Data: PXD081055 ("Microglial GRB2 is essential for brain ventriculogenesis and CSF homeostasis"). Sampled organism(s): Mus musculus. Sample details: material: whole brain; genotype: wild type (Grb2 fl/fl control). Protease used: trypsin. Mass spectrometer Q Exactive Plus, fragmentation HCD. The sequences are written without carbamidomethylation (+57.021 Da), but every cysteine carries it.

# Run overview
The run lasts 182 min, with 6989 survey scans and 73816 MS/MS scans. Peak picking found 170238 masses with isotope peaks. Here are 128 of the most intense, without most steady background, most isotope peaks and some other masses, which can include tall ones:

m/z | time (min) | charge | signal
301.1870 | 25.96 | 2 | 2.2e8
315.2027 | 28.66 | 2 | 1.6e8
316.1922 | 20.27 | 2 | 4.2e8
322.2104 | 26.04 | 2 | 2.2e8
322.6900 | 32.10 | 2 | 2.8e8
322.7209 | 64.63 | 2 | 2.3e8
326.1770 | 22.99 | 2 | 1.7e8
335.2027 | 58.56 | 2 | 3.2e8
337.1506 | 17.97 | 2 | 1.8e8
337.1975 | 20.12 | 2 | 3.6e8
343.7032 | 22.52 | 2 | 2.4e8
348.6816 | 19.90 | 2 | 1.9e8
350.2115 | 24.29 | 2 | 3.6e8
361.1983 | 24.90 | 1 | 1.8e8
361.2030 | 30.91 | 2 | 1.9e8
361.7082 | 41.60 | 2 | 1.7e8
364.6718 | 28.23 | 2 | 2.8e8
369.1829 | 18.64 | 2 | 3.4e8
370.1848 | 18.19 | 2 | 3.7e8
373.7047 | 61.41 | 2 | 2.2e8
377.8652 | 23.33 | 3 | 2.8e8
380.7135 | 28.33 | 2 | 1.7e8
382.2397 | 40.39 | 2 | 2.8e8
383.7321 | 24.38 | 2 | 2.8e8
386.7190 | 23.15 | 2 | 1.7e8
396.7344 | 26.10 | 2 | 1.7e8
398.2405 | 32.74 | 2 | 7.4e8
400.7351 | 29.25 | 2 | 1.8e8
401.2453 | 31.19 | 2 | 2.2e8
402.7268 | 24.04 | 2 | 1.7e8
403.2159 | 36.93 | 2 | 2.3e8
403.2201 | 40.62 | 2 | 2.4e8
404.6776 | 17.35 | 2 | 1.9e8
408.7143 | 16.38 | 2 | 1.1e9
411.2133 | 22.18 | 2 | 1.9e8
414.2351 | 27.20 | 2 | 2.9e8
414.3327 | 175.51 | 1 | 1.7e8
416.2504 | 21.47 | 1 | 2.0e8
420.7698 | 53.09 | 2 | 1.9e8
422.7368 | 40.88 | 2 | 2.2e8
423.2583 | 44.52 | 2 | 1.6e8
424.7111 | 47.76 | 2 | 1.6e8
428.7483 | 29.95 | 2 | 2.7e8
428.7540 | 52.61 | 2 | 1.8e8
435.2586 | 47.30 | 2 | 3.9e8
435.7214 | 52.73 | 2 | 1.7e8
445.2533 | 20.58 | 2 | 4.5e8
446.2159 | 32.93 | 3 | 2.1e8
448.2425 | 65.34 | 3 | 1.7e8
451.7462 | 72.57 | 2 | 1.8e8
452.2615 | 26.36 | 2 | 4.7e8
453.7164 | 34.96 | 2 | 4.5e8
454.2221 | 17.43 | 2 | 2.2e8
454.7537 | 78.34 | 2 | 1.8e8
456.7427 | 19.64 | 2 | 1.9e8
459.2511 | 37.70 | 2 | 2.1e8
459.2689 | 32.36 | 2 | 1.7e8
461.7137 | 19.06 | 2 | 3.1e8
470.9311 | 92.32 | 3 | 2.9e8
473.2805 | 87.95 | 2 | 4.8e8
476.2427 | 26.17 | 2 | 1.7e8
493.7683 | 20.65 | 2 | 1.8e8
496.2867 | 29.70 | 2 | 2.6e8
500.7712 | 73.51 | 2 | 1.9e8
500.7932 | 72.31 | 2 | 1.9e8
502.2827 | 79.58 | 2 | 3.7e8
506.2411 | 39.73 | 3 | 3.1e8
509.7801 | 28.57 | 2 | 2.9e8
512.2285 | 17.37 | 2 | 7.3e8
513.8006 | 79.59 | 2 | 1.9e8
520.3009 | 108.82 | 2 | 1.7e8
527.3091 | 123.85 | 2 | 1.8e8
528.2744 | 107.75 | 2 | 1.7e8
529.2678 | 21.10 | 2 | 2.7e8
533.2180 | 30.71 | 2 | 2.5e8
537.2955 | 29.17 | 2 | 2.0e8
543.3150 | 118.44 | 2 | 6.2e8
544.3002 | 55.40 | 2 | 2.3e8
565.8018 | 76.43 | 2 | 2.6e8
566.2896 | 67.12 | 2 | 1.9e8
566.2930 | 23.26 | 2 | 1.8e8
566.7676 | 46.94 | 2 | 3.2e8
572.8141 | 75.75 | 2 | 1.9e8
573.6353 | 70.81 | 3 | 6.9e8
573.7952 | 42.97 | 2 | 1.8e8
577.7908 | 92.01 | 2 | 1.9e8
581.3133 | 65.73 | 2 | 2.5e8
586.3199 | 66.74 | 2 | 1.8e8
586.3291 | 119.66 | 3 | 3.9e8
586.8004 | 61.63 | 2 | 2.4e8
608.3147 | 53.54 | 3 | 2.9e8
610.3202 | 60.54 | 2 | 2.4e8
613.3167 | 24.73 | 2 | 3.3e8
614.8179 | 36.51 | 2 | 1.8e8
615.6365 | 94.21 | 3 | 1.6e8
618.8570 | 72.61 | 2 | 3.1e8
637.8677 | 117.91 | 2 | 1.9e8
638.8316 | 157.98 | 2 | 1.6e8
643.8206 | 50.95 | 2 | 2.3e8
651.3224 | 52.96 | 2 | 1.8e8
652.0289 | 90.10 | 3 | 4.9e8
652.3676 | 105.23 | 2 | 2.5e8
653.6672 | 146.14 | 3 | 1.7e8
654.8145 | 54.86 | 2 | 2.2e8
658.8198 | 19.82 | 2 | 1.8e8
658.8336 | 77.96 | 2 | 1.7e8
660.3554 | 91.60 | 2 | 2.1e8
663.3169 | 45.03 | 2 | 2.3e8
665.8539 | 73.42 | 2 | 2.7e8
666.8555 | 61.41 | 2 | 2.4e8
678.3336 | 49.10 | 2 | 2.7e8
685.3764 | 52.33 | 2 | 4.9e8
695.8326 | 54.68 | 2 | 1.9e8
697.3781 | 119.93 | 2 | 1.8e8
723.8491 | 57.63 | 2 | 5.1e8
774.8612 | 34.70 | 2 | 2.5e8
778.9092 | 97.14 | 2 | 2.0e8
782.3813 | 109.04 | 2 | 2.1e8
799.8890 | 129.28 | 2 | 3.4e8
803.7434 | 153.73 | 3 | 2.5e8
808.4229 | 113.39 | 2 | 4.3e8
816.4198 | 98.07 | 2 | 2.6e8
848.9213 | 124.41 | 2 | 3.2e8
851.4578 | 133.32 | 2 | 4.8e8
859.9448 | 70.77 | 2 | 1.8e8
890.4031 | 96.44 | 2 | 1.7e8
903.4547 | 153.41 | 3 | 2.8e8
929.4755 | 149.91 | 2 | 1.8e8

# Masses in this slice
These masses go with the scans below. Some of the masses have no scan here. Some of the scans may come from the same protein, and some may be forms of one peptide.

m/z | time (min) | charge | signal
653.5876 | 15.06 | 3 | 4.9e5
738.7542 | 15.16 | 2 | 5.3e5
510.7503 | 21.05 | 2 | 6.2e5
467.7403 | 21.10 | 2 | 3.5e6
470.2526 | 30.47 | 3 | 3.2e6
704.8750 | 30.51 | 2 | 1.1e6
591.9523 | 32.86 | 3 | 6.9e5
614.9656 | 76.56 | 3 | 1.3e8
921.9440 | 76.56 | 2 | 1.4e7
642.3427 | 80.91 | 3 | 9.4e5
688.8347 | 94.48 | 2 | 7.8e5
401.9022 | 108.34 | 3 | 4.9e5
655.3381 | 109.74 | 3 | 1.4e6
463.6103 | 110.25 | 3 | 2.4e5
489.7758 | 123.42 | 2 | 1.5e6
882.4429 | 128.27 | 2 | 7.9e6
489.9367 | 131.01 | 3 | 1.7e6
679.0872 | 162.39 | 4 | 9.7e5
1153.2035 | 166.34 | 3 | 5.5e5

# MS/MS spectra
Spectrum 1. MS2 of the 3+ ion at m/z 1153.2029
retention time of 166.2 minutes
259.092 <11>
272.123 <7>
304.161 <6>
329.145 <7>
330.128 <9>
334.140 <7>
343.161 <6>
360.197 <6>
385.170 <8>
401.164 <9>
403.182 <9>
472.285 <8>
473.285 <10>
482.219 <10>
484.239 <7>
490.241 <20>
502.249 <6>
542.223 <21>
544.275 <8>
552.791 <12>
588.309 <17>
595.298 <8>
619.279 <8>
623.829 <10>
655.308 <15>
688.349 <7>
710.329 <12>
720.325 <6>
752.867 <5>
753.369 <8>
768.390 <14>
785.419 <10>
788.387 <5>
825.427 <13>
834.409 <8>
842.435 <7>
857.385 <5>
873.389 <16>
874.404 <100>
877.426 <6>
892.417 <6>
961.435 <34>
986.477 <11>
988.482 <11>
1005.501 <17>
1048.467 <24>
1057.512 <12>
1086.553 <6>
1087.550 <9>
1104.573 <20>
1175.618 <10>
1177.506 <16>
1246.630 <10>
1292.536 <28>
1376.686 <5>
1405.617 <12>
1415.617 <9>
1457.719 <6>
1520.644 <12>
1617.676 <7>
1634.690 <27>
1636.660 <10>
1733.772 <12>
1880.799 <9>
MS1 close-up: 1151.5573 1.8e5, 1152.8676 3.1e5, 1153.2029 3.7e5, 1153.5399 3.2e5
Fragment matches: 304.161 y(2) +ER, 490.241 y(3) +W, 619.279 y(4) +E, 720.325 y(5) +T, 874.404 y(7) +PG, 961.435 y(8) +S, 1048.467 y(9) +S, 1177.506 y(10) +E, 1292.536 y(11) +D, 1405.617 y(12) +I, 1520.644 y(13) +D, 1634.690 y(14) +N, 1733.772 y(15) +V, 1880.799 y(16) +F, 785.419 b(7), 842.435 b(8) +G, 1005.501 b(9) +Y, 1104.573 b(10) +V, 1175.618 b(11) +A, 1246.630 b(12) +A, 857.385 y(7)-NH3, 1617.676 y(14)-NH3, 542.223 b(5)-NH3, 655.308 b(6)-NH3, 768.390 b(7)-NH3, 988.482 b(9)-NH3, 1086.553 b(10)-H2O, 1087.550 b(10)-NH3, 259.092 internal-EE, 272.123 internal-AAE, 329.145 internal-VND, 330.128 internal-AEE, 334.140 internal-FAD, 343.161 internal-NDI, 385.170 internal-PGTE, 401.164 internal-AAEE, 544.275 internal-PFADL
Candidates, best first: {"QPFADLIGYVAAEEAFVNDIDESSPGTEWER at M+2": "secure"}
Source protein: Clathrin light chain A (Clta, O08585)

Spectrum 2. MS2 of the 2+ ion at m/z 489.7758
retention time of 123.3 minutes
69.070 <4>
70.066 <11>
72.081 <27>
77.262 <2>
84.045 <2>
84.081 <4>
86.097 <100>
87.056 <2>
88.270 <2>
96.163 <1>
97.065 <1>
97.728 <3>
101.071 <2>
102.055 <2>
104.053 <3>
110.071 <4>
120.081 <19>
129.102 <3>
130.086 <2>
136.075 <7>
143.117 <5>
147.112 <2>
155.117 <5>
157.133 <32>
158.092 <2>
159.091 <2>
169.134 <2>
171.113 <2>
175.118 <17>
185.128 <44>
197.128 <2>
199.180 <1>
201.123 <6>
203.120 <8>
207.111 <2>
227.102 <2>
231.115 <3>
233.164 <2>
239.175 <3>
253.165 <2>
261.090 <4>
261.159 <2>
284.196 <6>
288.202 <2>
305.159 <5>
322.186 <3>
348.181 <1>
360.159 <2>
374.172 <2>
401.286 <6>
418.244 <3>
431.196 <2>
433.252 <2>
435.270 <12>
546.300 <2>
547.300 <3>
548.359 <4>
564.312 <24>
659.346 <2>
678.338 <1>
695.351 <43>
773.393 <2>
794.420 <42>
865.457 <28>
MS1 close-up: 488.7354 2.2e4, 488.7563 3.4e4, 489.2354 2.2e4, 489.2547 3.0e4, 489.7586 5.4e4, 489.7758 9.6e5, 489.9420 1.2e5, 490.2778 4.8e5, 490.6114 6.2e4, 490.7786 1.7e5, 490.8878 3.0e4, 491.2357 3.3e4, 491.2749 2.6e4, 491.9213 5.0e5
Fragment matches: 175.118 y(1) +R, 322.186 y(2) +F, 435.270 y(3) +L, 564.312 y(4) +E, 695.351 y(5) +M, 348.181 y(5)++, 794.420 y(6) +V, 865.457 y(7) +A, 185.128 b(2) +IA, 284.196 b(3) +V, 158.092 y(1)-NH3, 305.159 y(2)-NH3, 418.244 y(3)-NH3, 546.300 y(4)-H2O, 157.133 a(2), 143.117 internal-AV-CO, 171.113 internal-AV, 203.120 internal-VM-CO, 231.115 internal-VM, 233.164 internal-LF-CO, 261.090 internal-ME, 261.159 internal-LF, 360.159 internal-VME, 374.172 internal-MEL, 431.196 internal-AVME, 72.081 V immonium, 84.045 E-H2O immonium, 86.097 L/I immonium, 102.055 E immonium, 104.053 M immonium, 120.081 F immonium
Candidates, best first: {"IAVMELFR": "secure"}
Source protein: DNA damage-binding protein 1 (Ddb1, Q3U1J4)

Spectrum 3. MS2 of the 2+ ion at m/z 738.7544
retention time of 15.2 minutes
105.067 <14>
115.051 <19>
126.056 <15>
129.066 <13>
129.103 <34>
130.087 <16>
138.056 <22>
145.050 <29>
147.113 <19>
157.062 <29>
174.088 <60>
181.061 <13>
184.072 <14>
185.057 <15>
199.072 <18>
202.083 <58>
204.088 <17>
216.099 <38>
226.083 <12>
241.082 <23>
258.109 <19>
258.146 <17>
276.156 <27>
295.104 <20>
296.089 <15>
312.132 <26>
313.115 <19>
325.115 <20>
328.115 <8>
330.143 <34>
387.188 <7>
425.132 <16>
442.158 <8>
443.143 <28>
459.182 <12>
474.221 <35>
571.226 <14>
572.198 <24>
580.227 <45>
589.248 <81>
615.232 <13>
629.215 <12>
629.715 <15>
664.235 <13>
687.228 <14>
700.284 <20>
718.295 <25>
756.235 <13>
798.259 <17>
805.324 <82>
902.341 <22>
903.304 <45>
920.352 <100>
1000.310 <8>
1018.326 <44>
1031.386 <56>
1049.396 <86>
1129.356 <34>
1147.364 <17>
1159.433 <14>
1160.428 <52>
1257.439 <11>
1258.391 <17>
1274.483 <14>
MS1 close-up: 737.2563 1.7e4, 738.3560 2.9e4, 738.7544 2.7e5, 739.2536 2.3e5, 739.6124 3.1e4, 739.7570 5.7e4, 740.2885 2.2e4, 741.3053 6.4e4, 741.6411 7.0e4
Fragment matches: 147.113 y(1) +K, 276.156 y(2) +E, 572.198 y(4) +S[+79.9663]E, 687.228 y(5) +D, 903.304 y(7) +SE, 1018.326 y(8) +D, 1147.364 y(9) +E, 202.083 b(2) +NS, 330.143 b(3) +Q, 459.182 b(4) +E, 129.103 y(1)-H2O, 130.087 y(1)-NH3, 258.146 y(2)-H2O, 387.188 y(3)-H2O, 474.221 y(4)-H3PO4, 589.248 y(5)-H3PO4, 718.295 y(6)-H3PO4, 798.259 y(6)-H2O, 805.324 y(7)-H3PO4, 443.143 y(7)-H2O++, 920.352 y(8)-H3PO4, 1000.310 y(8)-H2O, 1049.396 y(9)-H3PO4, 1129.356 y(9)-H2O, 1257.439 y(10)-H2O, 1258.391 y(10)-NH3, 629.215 y(10)-H2O++, 629.715 y(10)-NH3++, 184.072 b(2)-H2O, 185.057 b(2)-NH3, 312.132 b(3)-H2O, 313.115 b(3)-NH3, 442.158 b(4)-NH3, 174.088 a(2), 216.099 internal-SQ, 258.109 internal-QE
Candidates, best first: {"NSQEDSEDS[+79.9663]EEK": "probable"}
Source protein: Nuclear ubiquitous casein and cyclin-dependent kinase substrate 1 (Nucks1, Q80XU3)

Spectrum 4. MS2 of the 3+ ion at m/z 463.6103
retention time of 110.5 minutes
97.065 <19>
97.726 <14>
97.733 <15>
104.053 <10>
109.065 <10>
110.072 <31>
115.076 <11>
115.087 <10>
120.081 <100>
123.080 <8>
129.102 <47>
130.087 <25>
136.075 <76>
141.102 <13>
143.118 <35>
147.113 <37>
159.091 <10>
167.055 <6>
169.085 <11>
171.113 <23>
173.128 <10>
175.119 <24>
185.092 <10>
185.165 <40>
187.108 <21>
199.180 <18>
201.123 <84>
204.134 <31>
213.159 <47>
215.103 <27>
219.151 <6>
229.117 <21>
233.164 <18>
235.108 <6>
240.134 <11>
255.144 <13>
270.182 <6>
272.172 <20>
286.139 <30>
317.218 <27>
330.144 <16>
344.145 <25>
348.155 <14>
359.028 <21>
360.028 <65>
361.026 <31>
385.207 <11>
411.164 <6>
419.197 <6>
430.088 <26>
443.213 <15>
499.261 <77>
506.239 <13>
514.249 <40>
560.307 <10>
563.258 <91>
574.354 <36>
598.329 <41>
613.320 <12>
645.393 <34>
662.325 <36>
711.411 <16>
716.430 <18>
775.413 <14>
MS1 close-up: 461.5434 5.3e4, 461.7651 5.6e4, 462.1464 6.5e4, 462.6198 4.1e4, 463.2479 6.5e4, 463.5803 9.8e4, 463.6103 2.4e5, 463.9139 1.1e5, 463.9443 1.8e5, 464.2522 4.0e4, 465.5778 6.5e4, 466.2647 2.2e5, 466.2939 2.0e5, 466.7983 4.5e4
Fragment matches: 147.113 y(1) +K, 204.134 y(2) +G, 317.218 y(3) +I, 574.354 y(6) +GSI, 645.393 y(7) +A, 716.430 y(8) +A, 213.159 b(2) +VL, 129.102 y(1)-H2O, 130.087 y(1)-NH3, 187.108 y(2)-NH3, 185.165 a(2), 330.144 internal-PSY-H2O, 348.155 internal-PSY, 136.075 Y immonium
Candidates, best first: {"VLIPSYAAGSIIGK": "secure"}
Source protein: RNA-binding protein Nova-2 (Nova2, A0A1W2P872) (or a close relative)
Probable co-eluting peptide: DLDVAVLVGSM[+15.9949]PR, 3+, precursor 463.25. Ions: 175.119 y(1), 229.117 b(2), 272.172 y(2), 344.145 b(3), 443.213 b(4), 506.239 y(4), 514.249 b(5), 563.258 y(5), 613.320 b(6), 662.325 y(6), 775.413 y(7)

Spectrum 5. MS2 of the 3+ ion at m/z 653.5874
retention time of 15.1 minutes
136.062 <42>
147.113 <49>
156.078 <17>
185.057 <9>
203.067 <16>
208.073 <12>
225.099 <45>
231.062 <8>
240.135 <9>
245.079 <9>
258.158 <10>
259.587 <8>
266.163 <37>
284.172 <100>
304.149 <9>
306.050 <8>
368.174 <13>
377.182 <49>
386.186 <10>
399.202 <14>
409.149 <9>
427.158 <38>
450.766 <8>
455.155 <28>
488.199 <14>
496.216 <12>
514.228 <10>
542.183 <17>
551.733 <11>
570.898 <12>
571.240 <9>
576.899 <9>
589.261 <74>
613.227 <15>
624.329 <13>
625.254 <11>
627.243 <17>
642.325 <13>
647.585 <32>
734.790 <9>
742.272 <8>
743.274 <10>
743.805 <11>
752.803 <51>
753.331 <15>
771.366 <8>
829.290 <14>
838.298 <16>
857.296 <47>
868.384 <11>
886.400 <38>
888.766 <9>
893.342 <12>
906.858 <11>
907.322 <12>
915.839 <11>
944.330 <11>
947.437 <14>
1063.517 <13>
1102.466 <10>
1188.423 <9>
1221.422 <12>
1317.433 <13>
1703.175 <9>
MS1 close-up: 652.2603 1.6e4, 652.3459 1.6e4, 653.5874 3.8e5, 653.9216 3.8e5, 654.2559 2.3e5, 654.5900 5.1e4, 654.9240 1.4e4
Fragment matches: 147.113 y(1) +K, 284.172 y(2) +H, 399.202 y(3) +D, 514.228 y(4) +D, 642.325 y(5) +K, 771.366 y(6) +E, 386.186 y(6)++, 886.400 y(7) +D, 1102.466 y(9) +SE, 551.733 y(9)++, 752.803 y(13)++, 231.062 b(2) +DD, 455.155 b(4) +SH, 542.183 b(5) +S, 613.227 b(6) +A, 742.272 b(7) +E, 857.296 b(8) +D, 944.330 b(9) +S, 1317.433 b(12) +EDE, 838.298 b(15)++ +KDD, 266.163 y(2)-H2O, 496.216 y(4)-H2O, 377.182 y(6)-H2O++, 868.384 y(7)-H2O, 743.805 y(13)-H2O++, 829.290 b(15)-H2O++, 203.067 a(2), 427.158 a(4), 647.585 prec-H2O+++, 225.099 internal-SH, 245.079 internal-ED, 488.199 internal-DEKD
Candidates, best first: {"DDSHSAEDSEDEKDDHK": "secure"}
Source protein: Nuclear ubiquitous casein and cyclin-dependent kinase substrate 1 (Nucks1, Q80XU3)

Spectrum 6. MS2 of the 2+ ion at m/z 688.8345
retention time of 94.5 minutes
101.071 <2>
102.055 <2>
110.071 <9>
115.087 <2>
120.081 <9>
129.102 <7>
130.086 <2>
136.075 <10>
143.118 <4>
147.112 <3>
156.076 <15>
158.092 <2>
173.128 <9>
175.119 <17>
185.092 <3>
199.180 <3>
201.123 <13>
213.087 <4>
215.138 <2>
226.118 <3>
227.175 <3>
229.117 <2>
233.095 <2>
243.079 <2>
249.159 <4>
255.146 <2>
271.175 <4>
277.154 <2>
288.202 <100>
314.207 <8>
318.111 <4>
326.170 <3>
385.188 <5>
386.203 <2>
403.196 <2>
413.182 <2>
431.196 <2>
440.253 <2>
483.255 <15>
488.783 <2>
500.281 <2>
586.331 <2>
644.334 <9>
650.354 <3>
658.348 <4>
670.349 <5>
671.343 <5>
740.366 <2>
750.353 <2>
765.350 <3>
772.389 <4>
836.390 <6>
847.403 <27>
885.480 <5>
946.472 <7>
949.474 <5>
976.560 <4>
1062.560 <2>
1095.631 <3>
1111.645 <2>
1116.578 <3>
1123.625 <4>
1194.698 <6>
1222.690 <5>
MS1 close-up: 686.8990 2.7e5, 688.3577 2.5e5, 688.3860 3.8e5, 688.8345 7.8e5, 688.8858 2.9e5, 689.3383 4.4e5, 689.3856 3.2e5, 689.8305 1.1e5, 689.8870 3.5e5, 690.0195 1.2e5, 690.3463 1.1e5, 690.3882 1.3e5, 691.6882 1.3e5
Fragment matches: 175.119 y(1) +R, 750.353 y(7), 847.403 y(8) +P, 946.472 y(9) +V, 1116.578 y(11) +GI, 318.111 b(3) +EMG, 431.196 b(4) +I, 158.092 y(1)-NH3, 403.196 y(4)-NH3, 243.079 b(2)-H2O, 413.182 b(4)-H2O, 102.055 a(1), 233.095 a(2)
Candidates, best first: {"EMGIVPSWGGTSR": "secure"}
Source protein: Ethylmalonyl-CoA decarboxylase (Echdc1, Q9D9V3)

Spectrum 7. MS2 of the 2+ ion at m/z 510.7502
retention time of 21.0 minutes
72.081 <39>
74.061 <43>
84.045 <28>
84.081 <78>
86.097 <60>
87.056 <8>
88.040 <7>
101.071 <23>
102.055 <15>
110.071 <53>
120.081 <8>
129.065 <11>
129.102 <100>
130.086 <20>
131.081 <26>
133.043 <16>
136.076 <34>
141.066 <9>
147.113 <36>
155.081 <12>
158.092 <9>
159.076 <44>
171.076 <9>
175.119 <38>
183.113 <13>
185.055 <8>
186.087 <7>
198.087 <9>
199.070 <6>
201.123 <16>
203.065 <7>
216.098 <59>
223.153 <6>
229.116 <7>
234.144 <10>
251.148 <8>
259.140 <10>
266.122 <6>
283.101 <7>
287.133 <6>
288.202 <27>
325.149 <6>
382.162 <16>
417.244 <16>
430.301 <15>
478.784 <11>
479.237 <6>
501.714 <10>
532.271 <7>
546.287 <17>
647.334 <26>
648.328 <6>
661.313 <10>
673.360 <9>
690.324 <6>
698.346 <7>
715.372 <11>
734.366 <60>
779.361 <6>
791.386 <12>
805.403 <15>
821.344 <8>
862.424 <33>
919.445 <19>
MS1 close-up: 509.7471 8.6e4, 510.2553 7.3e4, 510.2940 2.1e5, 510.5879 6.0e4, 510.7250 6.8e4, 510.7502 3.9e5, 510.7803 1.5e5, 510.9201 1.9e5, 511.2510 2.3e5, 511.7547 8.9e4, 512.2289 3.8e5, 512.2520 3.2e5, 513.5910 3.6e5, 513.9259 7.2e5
Fragment matches: 175.119 y(1) +R, 288.202 y(2) +L, 417.244 y(3) +E, 546.287 y(4) +E, 647.334 y(5) +T, 734.366 y(6) +S, 805.403 y(7) +A, 862.424 y(8) +G, 919.445 y(9) +G, 159.076 b(2) +TG, 216.098 b(3) +G, 287.133 b(4) +A, 158.092 y(1)-NH3, 141.066 b(2)-H2O, 198.087 b(3)-H2O, 74.061 a(1), 131.081 a(2), 259.140 a(4), 101.071 internal-GA-CO, 129.065 internal-GA, 186.087 internal-GGA, 84.045 E-H2O immonium, 86.097 L/I immonium, 102.055 E immonium
Candidates, best first: {"TGGASTEELR": "secure"}
Source protein: VPS10 domain-containing receptor SorCS3 (Sorcs3, Q8VI51)

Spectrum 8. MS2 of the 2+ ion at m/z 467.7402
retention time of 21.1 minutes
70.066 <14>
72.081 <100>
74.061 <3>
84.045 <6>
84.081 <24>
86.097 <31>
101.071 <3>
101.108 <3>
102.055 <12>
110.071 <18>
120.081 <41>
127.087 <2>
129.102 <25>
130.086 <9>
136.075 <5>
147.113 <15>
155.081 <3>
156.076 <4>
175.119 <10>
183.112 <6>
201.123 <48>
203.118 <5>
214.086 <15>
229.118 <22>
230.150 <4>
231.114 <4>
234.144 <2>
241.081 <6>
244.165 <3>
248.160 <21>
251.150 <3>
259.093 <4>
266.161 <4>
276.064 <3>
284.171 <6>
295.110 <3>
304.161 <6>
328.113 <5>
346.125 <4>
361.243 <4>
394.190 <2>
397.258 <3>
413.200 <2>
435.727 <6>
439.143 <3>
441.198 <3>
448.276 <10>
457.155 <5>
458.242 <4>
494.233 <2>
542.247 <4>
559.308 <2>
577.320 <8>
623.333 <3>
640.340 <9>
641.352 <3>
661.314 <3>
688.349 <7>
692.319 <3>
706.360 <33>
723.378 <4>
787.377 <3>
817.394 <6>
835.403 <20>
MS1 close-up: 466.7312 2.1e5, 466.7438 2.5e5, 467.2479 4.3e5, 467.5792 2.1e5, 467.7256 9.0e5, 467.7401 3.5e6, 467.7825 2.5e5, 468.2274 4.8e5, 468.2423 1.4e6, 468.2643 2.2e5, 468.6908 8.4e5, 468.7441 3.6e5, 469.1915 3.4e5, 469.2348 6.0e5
Fragment matches: 147.113 y(1) +K, 248.160 y(2) +T, 361.243 y(3) +I, 448.276 y(4) +S, 577.320 y(5) +E, 706.360 y(6) +E, 835.403 y(7) +E, 229.118 b(2) +VE, 129.102 y(1)-H2O, 130.086 y(1)-NH3, 230.150 y(2)-H2O, 559.308 y(5)-H2O, 688.349 y(6)-H2O, 817.394 y(7)-H2O, 201.123 a(2), 241.081 internal-EE-H2O, 259.093 internal-EE, 328.113 internal-EES-H2O, 346.125 internal-EES, 72.081 V immonium, 74.061 T immonium, 84.045 E-H2O immonium, 84.081 K-NH3 immonium, 86.097 L/I immonium, 101.108 K immonium, 102.055 E immonium
Candidates, best first: {"VEEESITK": "secure"}
Source protein: CAP-Gly domain-containing linker protein 2 (Clip2, Q9Z0H8) (or a close relative)

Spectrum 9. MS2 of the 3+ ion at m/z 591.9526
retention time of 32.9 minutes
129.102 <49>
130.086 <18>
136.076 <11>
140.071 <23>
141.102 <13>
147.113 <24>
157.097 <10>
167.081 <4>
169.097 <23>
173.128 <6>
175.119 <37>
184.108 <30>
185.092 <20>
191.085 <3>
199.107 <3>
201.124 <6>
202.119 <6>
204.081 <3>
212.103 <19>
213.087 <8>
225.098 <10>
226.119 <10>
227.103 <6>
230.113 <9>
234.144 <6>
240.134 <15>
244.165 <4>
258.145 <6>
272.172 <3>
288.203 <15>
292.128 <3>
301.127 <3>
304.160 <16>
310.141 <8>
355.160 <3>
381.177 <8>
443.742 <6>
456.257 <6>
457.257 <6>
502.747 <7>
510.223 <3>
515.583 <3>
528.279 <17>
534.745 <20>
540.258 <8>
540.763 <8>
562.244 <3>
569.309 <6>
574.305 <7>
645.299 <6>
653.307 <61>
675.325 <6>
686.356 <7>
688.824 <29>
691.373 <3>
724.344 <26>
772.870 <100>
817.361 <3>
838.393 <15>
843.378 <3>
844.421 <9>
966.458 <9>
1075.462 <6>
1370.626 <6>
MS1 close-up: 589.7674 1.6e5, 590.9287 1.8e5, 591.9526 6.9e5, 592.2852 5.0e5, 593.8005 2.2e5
Fragment matches: 175.119 y(1) +R, 540.258 y(8)++, 653.307 y(10)++ +PE, 688.824 y(11)++ +A, 724.344 y(12)++ +A, 772.870 y(13)++ +P, 515.583 y(13)+++, 230.113 b(2) +QT, 574.305 y(4)-NH3, 212.103 b(2)-H2O, 213.087 b(2)-NH3, 310.141 b(3)-NH3, 381.177 b(4)-NH3, 202.119 a(2), 141.102 internal-PA-CO, 169.097 internal-PA, 199.107 internal-TP, 227.103 internal-PE, 240.134 internal-PAA, 136.076 Y immonium, 540.763 y(8)++ isotope
Candidates, best first: {"QTPAAPETEEEPYRR": "probable"}
Source protein: Metaxin-1 (Mtx1, P47802)

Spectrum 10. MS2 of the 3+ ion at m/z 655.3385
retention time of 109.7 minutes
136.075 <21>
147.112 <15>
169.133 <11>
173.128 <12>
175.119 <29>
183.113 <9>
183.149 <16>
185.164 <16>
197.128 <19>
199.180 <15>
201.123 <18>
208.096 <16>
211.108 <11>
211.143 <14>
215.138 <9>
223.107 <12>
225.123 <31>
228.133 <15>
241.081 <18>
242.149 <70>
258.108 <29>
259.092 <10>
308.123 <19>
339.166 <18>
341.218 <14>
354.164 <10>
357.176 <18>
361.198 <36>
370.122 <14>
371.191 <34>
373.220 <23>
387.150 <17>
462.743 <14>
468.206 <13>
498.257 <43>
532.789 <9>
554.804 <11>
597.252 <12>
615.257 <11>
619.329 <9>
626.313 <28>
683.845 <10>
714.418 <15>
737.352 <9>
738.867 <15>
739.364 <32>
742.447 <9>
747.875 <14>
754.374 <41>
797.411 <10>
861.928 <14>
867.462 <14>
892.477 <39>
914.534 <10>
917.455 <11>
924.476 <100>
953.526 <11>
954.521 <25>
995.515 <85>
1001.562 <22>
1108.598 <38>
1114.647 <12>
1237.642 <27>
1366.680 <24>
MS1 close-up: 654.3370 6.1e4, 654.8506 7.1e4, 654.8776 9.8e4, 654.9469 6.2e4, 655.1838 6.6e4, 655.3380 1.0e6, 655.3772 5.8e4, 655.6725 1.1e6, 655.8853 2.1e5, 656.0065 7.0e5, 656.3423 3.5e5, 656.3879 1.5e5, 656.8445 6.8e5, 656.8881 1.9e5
Fragment matches: 175.119 y(1) +R, 361.198 y(2) +W, 498.257 y(3) +H, 626.313 y(4) +Q, 754.374 y(5) +Q, 867.462 y(6) +L, 924.476 y(7) +G, 462.743 y(7)++, 995.515 y(8) +A, 1108.598 y(9) +L, 554.804 y(9)++, 1237.642 y(10) +E, 619.329 y(10)++, 1366.680 y(11) +E, 683.845 y(11)++, 747.875 y(12)++ +Q, 797.411 y(13)++ +V, 861.928 y(14)++ +E, 242.149 b(2) +LQ, 371.191 b(3) +E, 737.352 y(5)-NH3, 738.867 y(12)-H2O++, 739.364 y(12)-NH3++, 225.123 b(2)-NH3, 354.164 b(3)-NH3, 228.133 internal-VQ, 241.081 internal-EE-H2O, 258.108 internal-QE, 259.092 internal-EE, 339.166 internal-QEV-H2O, 357.176 internal-QEV, 387.150 internal-QEE
Candidates, best first: {"LQEVQEELAGLQQHWR": "secure"}
Source protein: CAP-Gly domain-containing linker protein 2 (Clip2, Q9Z0H8)

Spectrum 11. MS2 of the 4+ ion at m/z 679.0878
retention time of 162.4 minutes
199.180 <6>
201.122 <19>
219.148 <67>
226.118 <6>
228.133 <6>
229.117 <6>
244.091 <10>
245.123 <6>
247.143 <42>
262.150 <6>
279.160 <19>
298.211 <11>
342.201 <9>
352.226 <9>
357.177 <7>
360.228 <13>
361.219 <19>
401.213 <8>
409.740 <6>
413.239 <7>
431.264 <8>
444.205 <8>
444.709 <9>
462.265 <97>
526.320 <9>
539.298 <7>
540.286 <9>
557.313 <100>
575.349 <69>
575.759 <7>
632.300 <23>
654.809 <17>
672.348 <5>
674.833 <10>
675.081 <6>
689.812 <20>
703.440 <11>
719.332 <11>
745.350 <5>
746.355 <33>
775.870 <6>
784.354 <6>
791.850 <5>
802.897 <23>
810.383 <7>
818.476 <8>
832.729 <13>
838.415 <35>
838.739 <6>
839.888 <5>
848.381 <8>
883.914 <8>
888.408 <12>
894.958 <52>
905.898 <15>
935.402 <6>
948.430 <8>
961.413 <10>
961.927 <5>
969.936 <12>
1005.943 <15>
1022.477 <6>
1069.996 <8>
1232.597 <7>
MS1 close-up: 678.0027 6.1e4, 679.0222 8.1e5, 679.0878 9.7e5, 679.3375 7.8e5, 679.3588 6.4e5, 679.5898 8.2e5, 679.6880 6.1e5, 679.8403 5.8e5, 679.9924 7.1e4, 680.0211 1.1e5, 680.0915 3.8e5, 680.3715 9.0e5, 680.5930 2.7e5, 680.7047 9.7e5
Fragment matches: 262.150 y(2) +SR, 361.219 y(3) +V, 462.265 y(4) +T, 575.349 y(5) +L, 703.440 y(6) +K, 352.226 y(6)++, 818.476 y(7) +D, 409.740 y(7)++, 1022.477 y(18)++, 838.415 y(22)+++, 201.122 b(2) +SL, 444.205 b(4) +QD, 1069.996 b(19)++, 245.123 y(2)-NH3, 674.833 prec-NH3++++, 298.211 internal-IIA, 342.201 internal-DII, 357.177 internal-LQD, 413.239 internal-DIIA, 675.081 prec-NH3++++ isotope
Candidates, best first: {"SLQDIIAILGMDELSEEDKLTVSR + a calcium ion in place of two protons (+37.947 Da) (site open)": "uncertain"}
Source protein: ATP synthase F(1) complex catalytic subunit beta, mitochondrial (Atp5f1b, P56480), if the peptide is right

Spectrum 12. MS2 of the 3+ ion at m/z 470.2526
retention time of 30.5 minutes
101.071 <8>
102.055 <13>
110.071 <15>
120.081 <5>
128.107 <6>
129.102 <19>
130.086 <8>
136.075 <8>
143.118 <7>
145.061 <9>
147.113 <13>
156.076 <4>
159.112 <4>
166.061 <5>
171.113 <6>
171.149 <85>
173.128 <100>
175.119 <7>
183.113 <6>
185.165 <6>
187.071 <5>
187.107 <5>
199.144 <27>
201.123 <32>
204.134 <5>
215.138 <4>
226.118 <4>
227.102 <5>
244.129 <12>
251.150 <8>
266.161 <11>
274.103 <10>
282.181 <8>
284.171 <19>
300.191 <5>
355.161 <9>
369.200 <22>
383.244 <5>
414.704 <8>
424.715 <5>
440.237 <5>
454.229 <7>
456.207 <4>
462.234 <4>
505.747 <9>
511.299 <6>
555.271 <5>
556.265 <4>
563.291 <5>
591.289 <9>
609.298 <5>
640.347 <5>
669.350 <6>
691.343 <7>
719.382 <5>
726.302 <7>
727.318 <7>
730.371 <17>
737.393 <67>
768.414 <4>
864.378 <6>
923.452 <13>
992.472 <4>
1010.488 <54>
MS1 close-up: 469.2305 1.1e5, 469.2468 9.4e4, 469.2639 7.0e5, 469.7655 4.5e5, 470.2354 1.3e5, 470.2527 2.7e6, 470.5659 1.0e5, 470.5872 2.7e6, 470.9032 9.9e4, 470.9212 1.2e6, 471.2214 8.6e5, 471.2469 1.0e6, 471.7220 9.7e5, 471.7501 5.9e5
Fragment matches: 147.113 y(1) +K, 284.171 y(2) +H, 511.299 y(4) +QV, 737.393 y(6) +PE, 369.200 y(6)++, 923.452 y(8) +GE, 462.234 y(8)++, 1010.488 y(9) +S, 505.747 y(9)++, 199.144 b(2) +VV, 300.191 b(3) +T, 129.102 y(1)-H2O, 130.086 y(1)-NH3, 266.161 y(2)-H2O, 719.382 y(6)-H2O, 424.715 y(7)-H2O++, 992.472 y(9)-H2O, 282.181 b(3)-H2O, 171.149 a(2), 145.061 internal-SG, 159.112 internal-VS-CO, 173.128 internal-VT-CO, 183.113 internal-VT-H2O, 187.071 internal-GE, 187.107 internal-VS, 201.123 internal-VT, 226.118 internal-VSG-H2O, 227.102 internal-EP, 244.129 internal-VSG, 274.103 internal-SGE, 355.161 internal-PEQ, 454.229 internal-PEQV, 591.289 internal-PEQVH, 101.071 Q immonium, 102.055 E immonium, 110.071 H immonium
Candidates, best first: {"VVTVSGEPEQVHK": "secure"}
Source protein: RNA-binding protein Nova-2 (Nova2, A0A1W2P872)

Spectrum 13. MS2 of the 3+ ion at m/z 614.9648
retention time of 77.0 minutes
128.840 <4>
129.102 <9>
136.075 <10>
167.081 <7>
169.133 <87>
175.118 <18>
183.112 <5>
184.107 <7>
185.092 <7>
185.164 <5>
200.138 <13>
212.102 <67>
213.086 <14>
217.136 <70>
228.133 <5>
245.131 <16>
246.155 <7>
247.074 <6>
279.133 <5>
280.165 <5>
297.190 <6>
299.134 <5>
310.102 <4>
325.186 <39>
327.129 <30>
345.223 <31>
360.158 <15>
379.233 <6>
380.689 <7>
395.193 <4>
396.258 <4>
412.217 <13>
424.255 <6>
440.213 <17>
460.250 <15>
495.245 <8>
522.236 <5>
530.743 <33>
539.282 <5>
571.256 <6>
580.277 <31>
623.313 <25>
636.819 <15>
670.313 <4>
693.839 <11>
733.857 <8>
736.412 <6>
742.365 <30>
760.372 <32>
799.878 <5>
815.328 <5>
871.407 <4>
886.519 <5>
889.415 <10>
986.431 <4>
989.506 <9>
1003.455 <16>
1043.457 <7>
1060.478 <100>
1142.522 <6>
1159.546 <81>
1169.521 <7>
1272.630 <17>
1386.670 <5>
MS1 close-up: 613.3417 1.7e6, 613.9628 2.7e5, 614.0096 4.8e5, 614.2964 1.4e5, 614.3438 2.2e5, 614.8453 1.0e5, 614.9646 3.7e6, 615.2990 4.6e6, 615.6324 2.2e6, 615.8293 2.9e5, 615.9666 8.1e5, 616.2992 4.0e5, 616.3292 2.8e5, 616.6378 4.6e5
Fragment matches: 175.118 y(1) +R, 246.155 y(2) +A, 345.223 y(3) +V, 460.250 y(4) +D, 623.313 y(5) +Y, 760.372 y(6) +H, 380.689 y(6)++, 889.415 y(7) +E, 1003.455 y(8) +N, 1060.478 y(9) +G, 530.743 y(9)++, 1159.546 y(10) +V, 580.277 y(10)++, 1272.630 y(11) +I, 636.819 y(11)++, 1386.670 y(12) +N, 693.839 y(12)++, 742.365 y(13)++ +P, 495.245 y(13)+++, 799.878 y(14)++ +D, 245.131 b(2) +IM, 360.158 b(3) +D, 571.256 b(5) +PN, 871.407 y(7)-H2O, 986.431 y(8)-NH3, 1043.457 y(9)-NH3, 1142.522 y(10)-NH3, 733.857 y(13)-NH3++, 217.136 a(2), 184.107 internal-PN-CO, 185.092 internal-DP-CO, 200.138 internal-NI-CO, 212.102 internal-PN, 213.086 internal-DP, 228.133 internal-NI, 247.074 internal-MD, 325.186 internal-PNI, 327.129 internal-DPN, 424.255 internal-PNIV, 440.213 internal-DPNI, 136.075 Y immonium
Candidates, best first: {"IMDPNIVGNEHYDVAR": "secure"}
Source protein: ATP synthase F(1) complex catalytic subunit beta, mitochondrial (Atp5f1b, P56480)

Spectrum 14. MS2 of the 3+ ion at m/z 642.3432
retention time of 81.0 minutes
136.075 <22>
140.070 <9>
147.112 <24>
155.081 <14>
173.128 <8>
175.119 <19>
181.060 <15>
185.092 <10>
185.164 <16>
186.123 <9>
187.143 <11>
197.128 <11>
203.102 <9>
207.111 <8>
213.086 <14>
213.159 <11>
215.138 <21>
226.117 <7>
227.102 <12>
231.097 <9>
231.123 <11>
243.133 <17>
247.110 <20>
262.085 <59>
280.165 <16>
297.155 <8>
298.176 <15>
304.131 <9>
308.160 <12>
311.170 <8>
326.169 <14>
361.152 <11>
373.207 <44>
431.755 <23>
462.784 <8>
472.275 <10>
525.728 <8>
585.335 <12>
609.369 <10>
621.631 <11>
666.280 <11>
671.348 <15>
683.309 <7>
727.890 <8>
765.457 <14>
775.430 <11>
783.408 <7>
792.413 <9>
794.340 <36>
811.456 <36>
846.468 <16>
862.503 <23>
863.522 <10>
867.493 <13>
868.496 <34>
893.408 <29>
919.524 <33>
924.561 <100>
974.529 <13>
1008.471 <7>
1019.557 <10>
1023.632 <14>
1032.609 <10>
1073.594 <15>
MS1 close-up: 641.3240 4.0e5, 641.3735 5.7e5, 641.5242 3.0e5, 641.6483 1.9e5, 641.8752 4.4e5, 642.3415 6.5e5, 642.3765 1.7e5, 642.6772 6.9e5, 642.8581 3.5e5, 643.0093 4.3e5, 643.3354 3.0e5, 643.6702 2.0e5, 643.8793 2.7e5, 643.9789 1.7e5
Fragment matches: 147.112 y(1) +K, 173.128 y(3)++ +VV, 765.457 y(7), 862.503 y(8) +P, 431.755 y(8)++, 919.524 y(9) +G, 1032.609 y(10) +L, 226.117 b(3) +GAP, 666.280 b(7), 794.340 b(8) +Q, 893.408 b(9) +V, 311.170 internal-GPGV, 136.075 Y immonium
Candidates, best first: {"GAPHTSDQVLGPGVTYVVK": "secure"}
Source protein: SHC-transforming protein 3 (Shc3, Q61120)

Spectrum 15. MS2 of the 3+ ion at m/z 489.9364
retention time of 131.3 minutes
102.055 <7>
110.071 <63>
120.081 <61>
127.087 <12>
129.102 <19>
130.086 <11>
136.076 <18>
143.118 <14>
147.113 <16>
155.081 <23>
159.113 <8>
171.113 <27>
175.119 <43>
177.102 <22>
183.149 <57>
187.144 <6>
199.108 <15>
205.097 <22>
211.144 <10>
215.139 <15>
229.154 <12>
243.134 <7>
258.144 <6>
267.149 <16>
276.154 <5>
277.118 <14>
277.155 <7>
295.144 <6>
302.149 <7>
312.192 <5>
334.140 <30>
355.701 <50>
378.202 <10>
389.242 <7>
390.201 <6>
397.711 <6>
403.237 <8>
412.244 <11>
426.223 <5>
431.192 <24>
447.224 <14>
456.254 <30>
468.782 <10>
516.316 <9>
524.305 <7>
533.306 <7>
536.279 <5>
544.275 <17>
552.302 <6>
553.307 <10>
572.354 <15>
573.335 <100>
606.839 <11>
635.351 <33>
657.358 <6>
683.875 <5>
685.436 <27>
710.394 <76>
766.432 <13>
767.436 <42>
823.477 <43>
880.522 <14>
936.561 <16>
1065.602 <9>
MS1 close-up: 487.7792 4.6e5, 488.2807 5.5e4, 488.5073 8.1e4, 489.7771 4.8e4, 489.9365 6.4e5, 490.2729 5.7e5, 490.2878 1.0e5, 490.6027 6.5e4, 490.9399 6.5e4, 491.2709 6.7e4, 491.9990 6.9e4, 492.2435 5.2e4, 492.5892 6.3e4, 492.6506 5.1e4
Fragment matches: 175.119 y(1) +R, 516.316 y(4) +LLD, 573.335 y(5) +G, 710.394 y(6) +H, 355.701 y(6)++, 823.477 y(7) +I, 412.244 y(7)++, 936.561 y(8) +I, 468.782 y(8)++, 1065.602 y(9) +E, 533.306 y(9)++, 606.839 y(10)++ +F, 635.351 y(11)++ +G, 683.875 y(12)++ +P, 456.254 y(12)+++, 199.108 b(2) +TP, 524.305 y(9)-H2O++, 171.113 a(2), 127.087 internal-PG-CO, 155.081 internal-PG, 177.102 internal-GF-CO, 205.097 internal-GF, 215.139 internal-EI-CO, 243.134 internal-EI, 277.118 internal-FE, 302.149 internal-PGF, 334.140 internal-GFE, 390.201 internal-FEI, 431.192 internal-PGFE, 447.224 internal-GFEI, 544.275 internal-PGFEI, 657.358 internal-PGFEII, 102.055 E immonium, 110.071 H immonium, 120.081 F immonium
Candidates, best first: {"TPGFEIIHGLLDR": "secure"}
Source protein: Phenylalanine--tRNA ligase beta subunit (Farsb, Q9WUA2)

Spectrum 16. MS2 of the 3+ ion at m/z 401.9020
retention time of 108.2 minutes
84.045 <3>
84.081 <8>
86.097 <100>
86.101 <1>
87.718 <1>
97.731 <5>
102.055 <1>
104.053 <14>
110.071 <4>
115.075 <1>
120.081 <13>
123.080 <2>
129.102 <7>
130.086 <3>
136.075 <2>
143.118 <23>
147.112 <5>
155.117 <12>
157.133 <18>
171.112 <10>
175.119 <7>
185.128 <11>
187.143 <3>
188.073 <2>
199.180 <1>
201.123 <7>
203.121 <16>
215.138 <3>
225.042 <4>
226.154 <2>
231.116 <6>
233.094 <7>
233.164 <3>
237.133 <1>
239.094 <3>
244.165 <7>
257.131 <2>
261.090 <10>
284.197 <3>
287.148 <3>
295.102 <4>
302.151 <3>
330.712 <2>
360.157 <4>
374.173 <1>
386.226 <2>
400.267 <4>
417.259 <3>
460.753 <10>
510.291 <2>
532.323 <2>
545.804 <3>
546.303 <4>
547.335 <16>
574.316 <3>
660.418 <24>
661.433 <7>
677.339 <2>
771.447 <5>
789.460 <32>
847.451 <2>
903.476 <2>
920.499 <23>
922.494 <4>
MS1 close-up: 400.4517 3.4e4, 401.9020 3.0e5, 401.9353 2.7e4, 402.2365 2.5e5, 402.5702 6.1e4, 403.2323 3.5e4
Against scan 2, the neutral mass is about 225.15 Da heavier. Shared peaks include that scan's b(2) and b(3). Shifted by that mass: that scan's y(1) to 400.267 (y(3) here), y(2) to 547.335 (y(4) here), y(3) to 660.418 (y(5) here), y(4) to 789.460 (y(6) here), y(5) to 920.499 (y(7) here).
Fragment matches: 147.112 y(1) +K, 244.165 y(2) +P, 400.267 y(3) +R, 547.335 y(4) +F, 660.418 y(5) +L, 330.712 y(5)++, 789.460 y(6) +E, 920.499 y(7) +M, 460.753 y(7)++, 510.291 y(8)++ +V, 545.804 y(9)++ +A, 185.128 b(2) +IA, 284.197 b(3) +V, 129.102 y(1)-H2O, 130.086 y(1)-NH3, 226.154 y(2)-H2O, 771.447 y(6)-H2O, 386.226 y(6)-H2O++, 903.476 y(7)-NH3, 157.133 a(2), 143.118 internal-AV-CO, 171.112 internal-AV, 203.121 internal-VM-CO, 231.116 internal-VM, 233.094 internal-ME-CO, 261.090 internal-ME, 302.151 internal-AVM, 360.157 internal-VME, 374.173 internal-MEL, 417.259 internal-LFR, 546.303 internal-ELFR, 84.045 E-H2O immonium, 84.081 K-NH3 immonium, 86.097 L/I immonium, 102.055 E immonium, 104.053 M immonium, 120.081 F immonium
Candidates, best first: {"IAVMELFRPK": "secure"}
Source protein: DNA damage-binding protein 1 (Ddb1, Q3U1J4)

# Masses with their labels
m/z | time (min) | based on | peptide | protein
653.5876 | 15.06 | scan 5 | DDSHSAEDSEDEKDDHK | Nucks1
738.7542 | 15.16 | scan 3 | NSQEDSEDS[+79.9663]EEK | Nucks1
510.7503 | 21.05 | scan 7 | TGGASTEELR | Sorcs3
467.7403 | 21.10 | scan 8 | VEEESITK | Clip2 (or a close relative)
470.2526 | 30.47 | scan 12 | VVTVSGEPEQVHK | Nova2
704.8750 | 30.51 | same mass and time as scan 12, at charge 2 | VVTVSGEPEQVHK | Nova2
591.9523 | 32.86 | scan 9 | QTPAAPETEEEPYRR | Mtx1
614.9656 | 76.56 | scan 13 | IMDPNIVGNEHYDVAR | Atp5f1b
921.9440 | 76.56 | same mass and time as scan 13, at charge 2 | IMDPNIVGNEHYDVAR | Atp5f1b
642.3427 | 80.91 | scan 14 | GAPHTSDQVLGPGVTYVVK | Shc3
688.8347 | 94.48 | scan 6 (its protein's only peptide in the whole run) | EMGIVPSWGGTSR | Echdc1 (rests on one peptide)
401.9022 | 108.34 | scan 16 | IAVMELFRPK | Ddb1
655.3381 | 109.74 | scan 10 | LQEVQEELAGLQQHWR | Clip2
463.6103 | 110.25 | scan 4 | VLIPSYAAGSIIGK | Nova2 (or a close relative)
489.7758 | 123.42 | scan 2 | IAVMELFR | Ddb1
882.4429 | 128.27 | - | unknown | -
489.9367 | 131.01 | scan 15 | TPGFEIIHGLLDR | Farsb
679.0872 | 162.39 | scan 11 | SLQDIIAILGMDELSEEDKLTVSR with a calcium ion in place of two protons (+37.947 Da) (unlocalised) (only a guess) | Atp5f1b, if the peptide is right
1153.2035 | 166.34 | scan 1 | QPFADLIGYVAAEEAFVNDIDESSPGTEWER at M+2 | Clta

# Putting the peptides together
- Scans 2 and 16: 2 peptides of DNA damage-binding protein 1 (Ddb1, Q3U1J4). These scans cover residues 61-70 of its 1140 residues.
- Scans 3 and 5: 2 peptides of Nuclear ubiquitous casein and cyclin-dependent kinase substrate 1 (Nucks1, Q80XU3). These scans cover residues 53-64 and 71-87 of its 234 residues.
- Scans 4 and 12: 2 peptides of RNA-binding protein Nova-2 (Nova2, A0A1W2P872). These scans cover residues 37-50 and 179-191 of its 492 residues. 1 of the peptides could also come from a close relative.
- Scans 8 and 10: 2 peptides of CAP-Gly domain-containing linker protein 2 (Clip2, Q9Z0H8). These scans cover residues 450-457 and 690-705 of its 1047 residues. 1 of the peptides could also come from a close relative.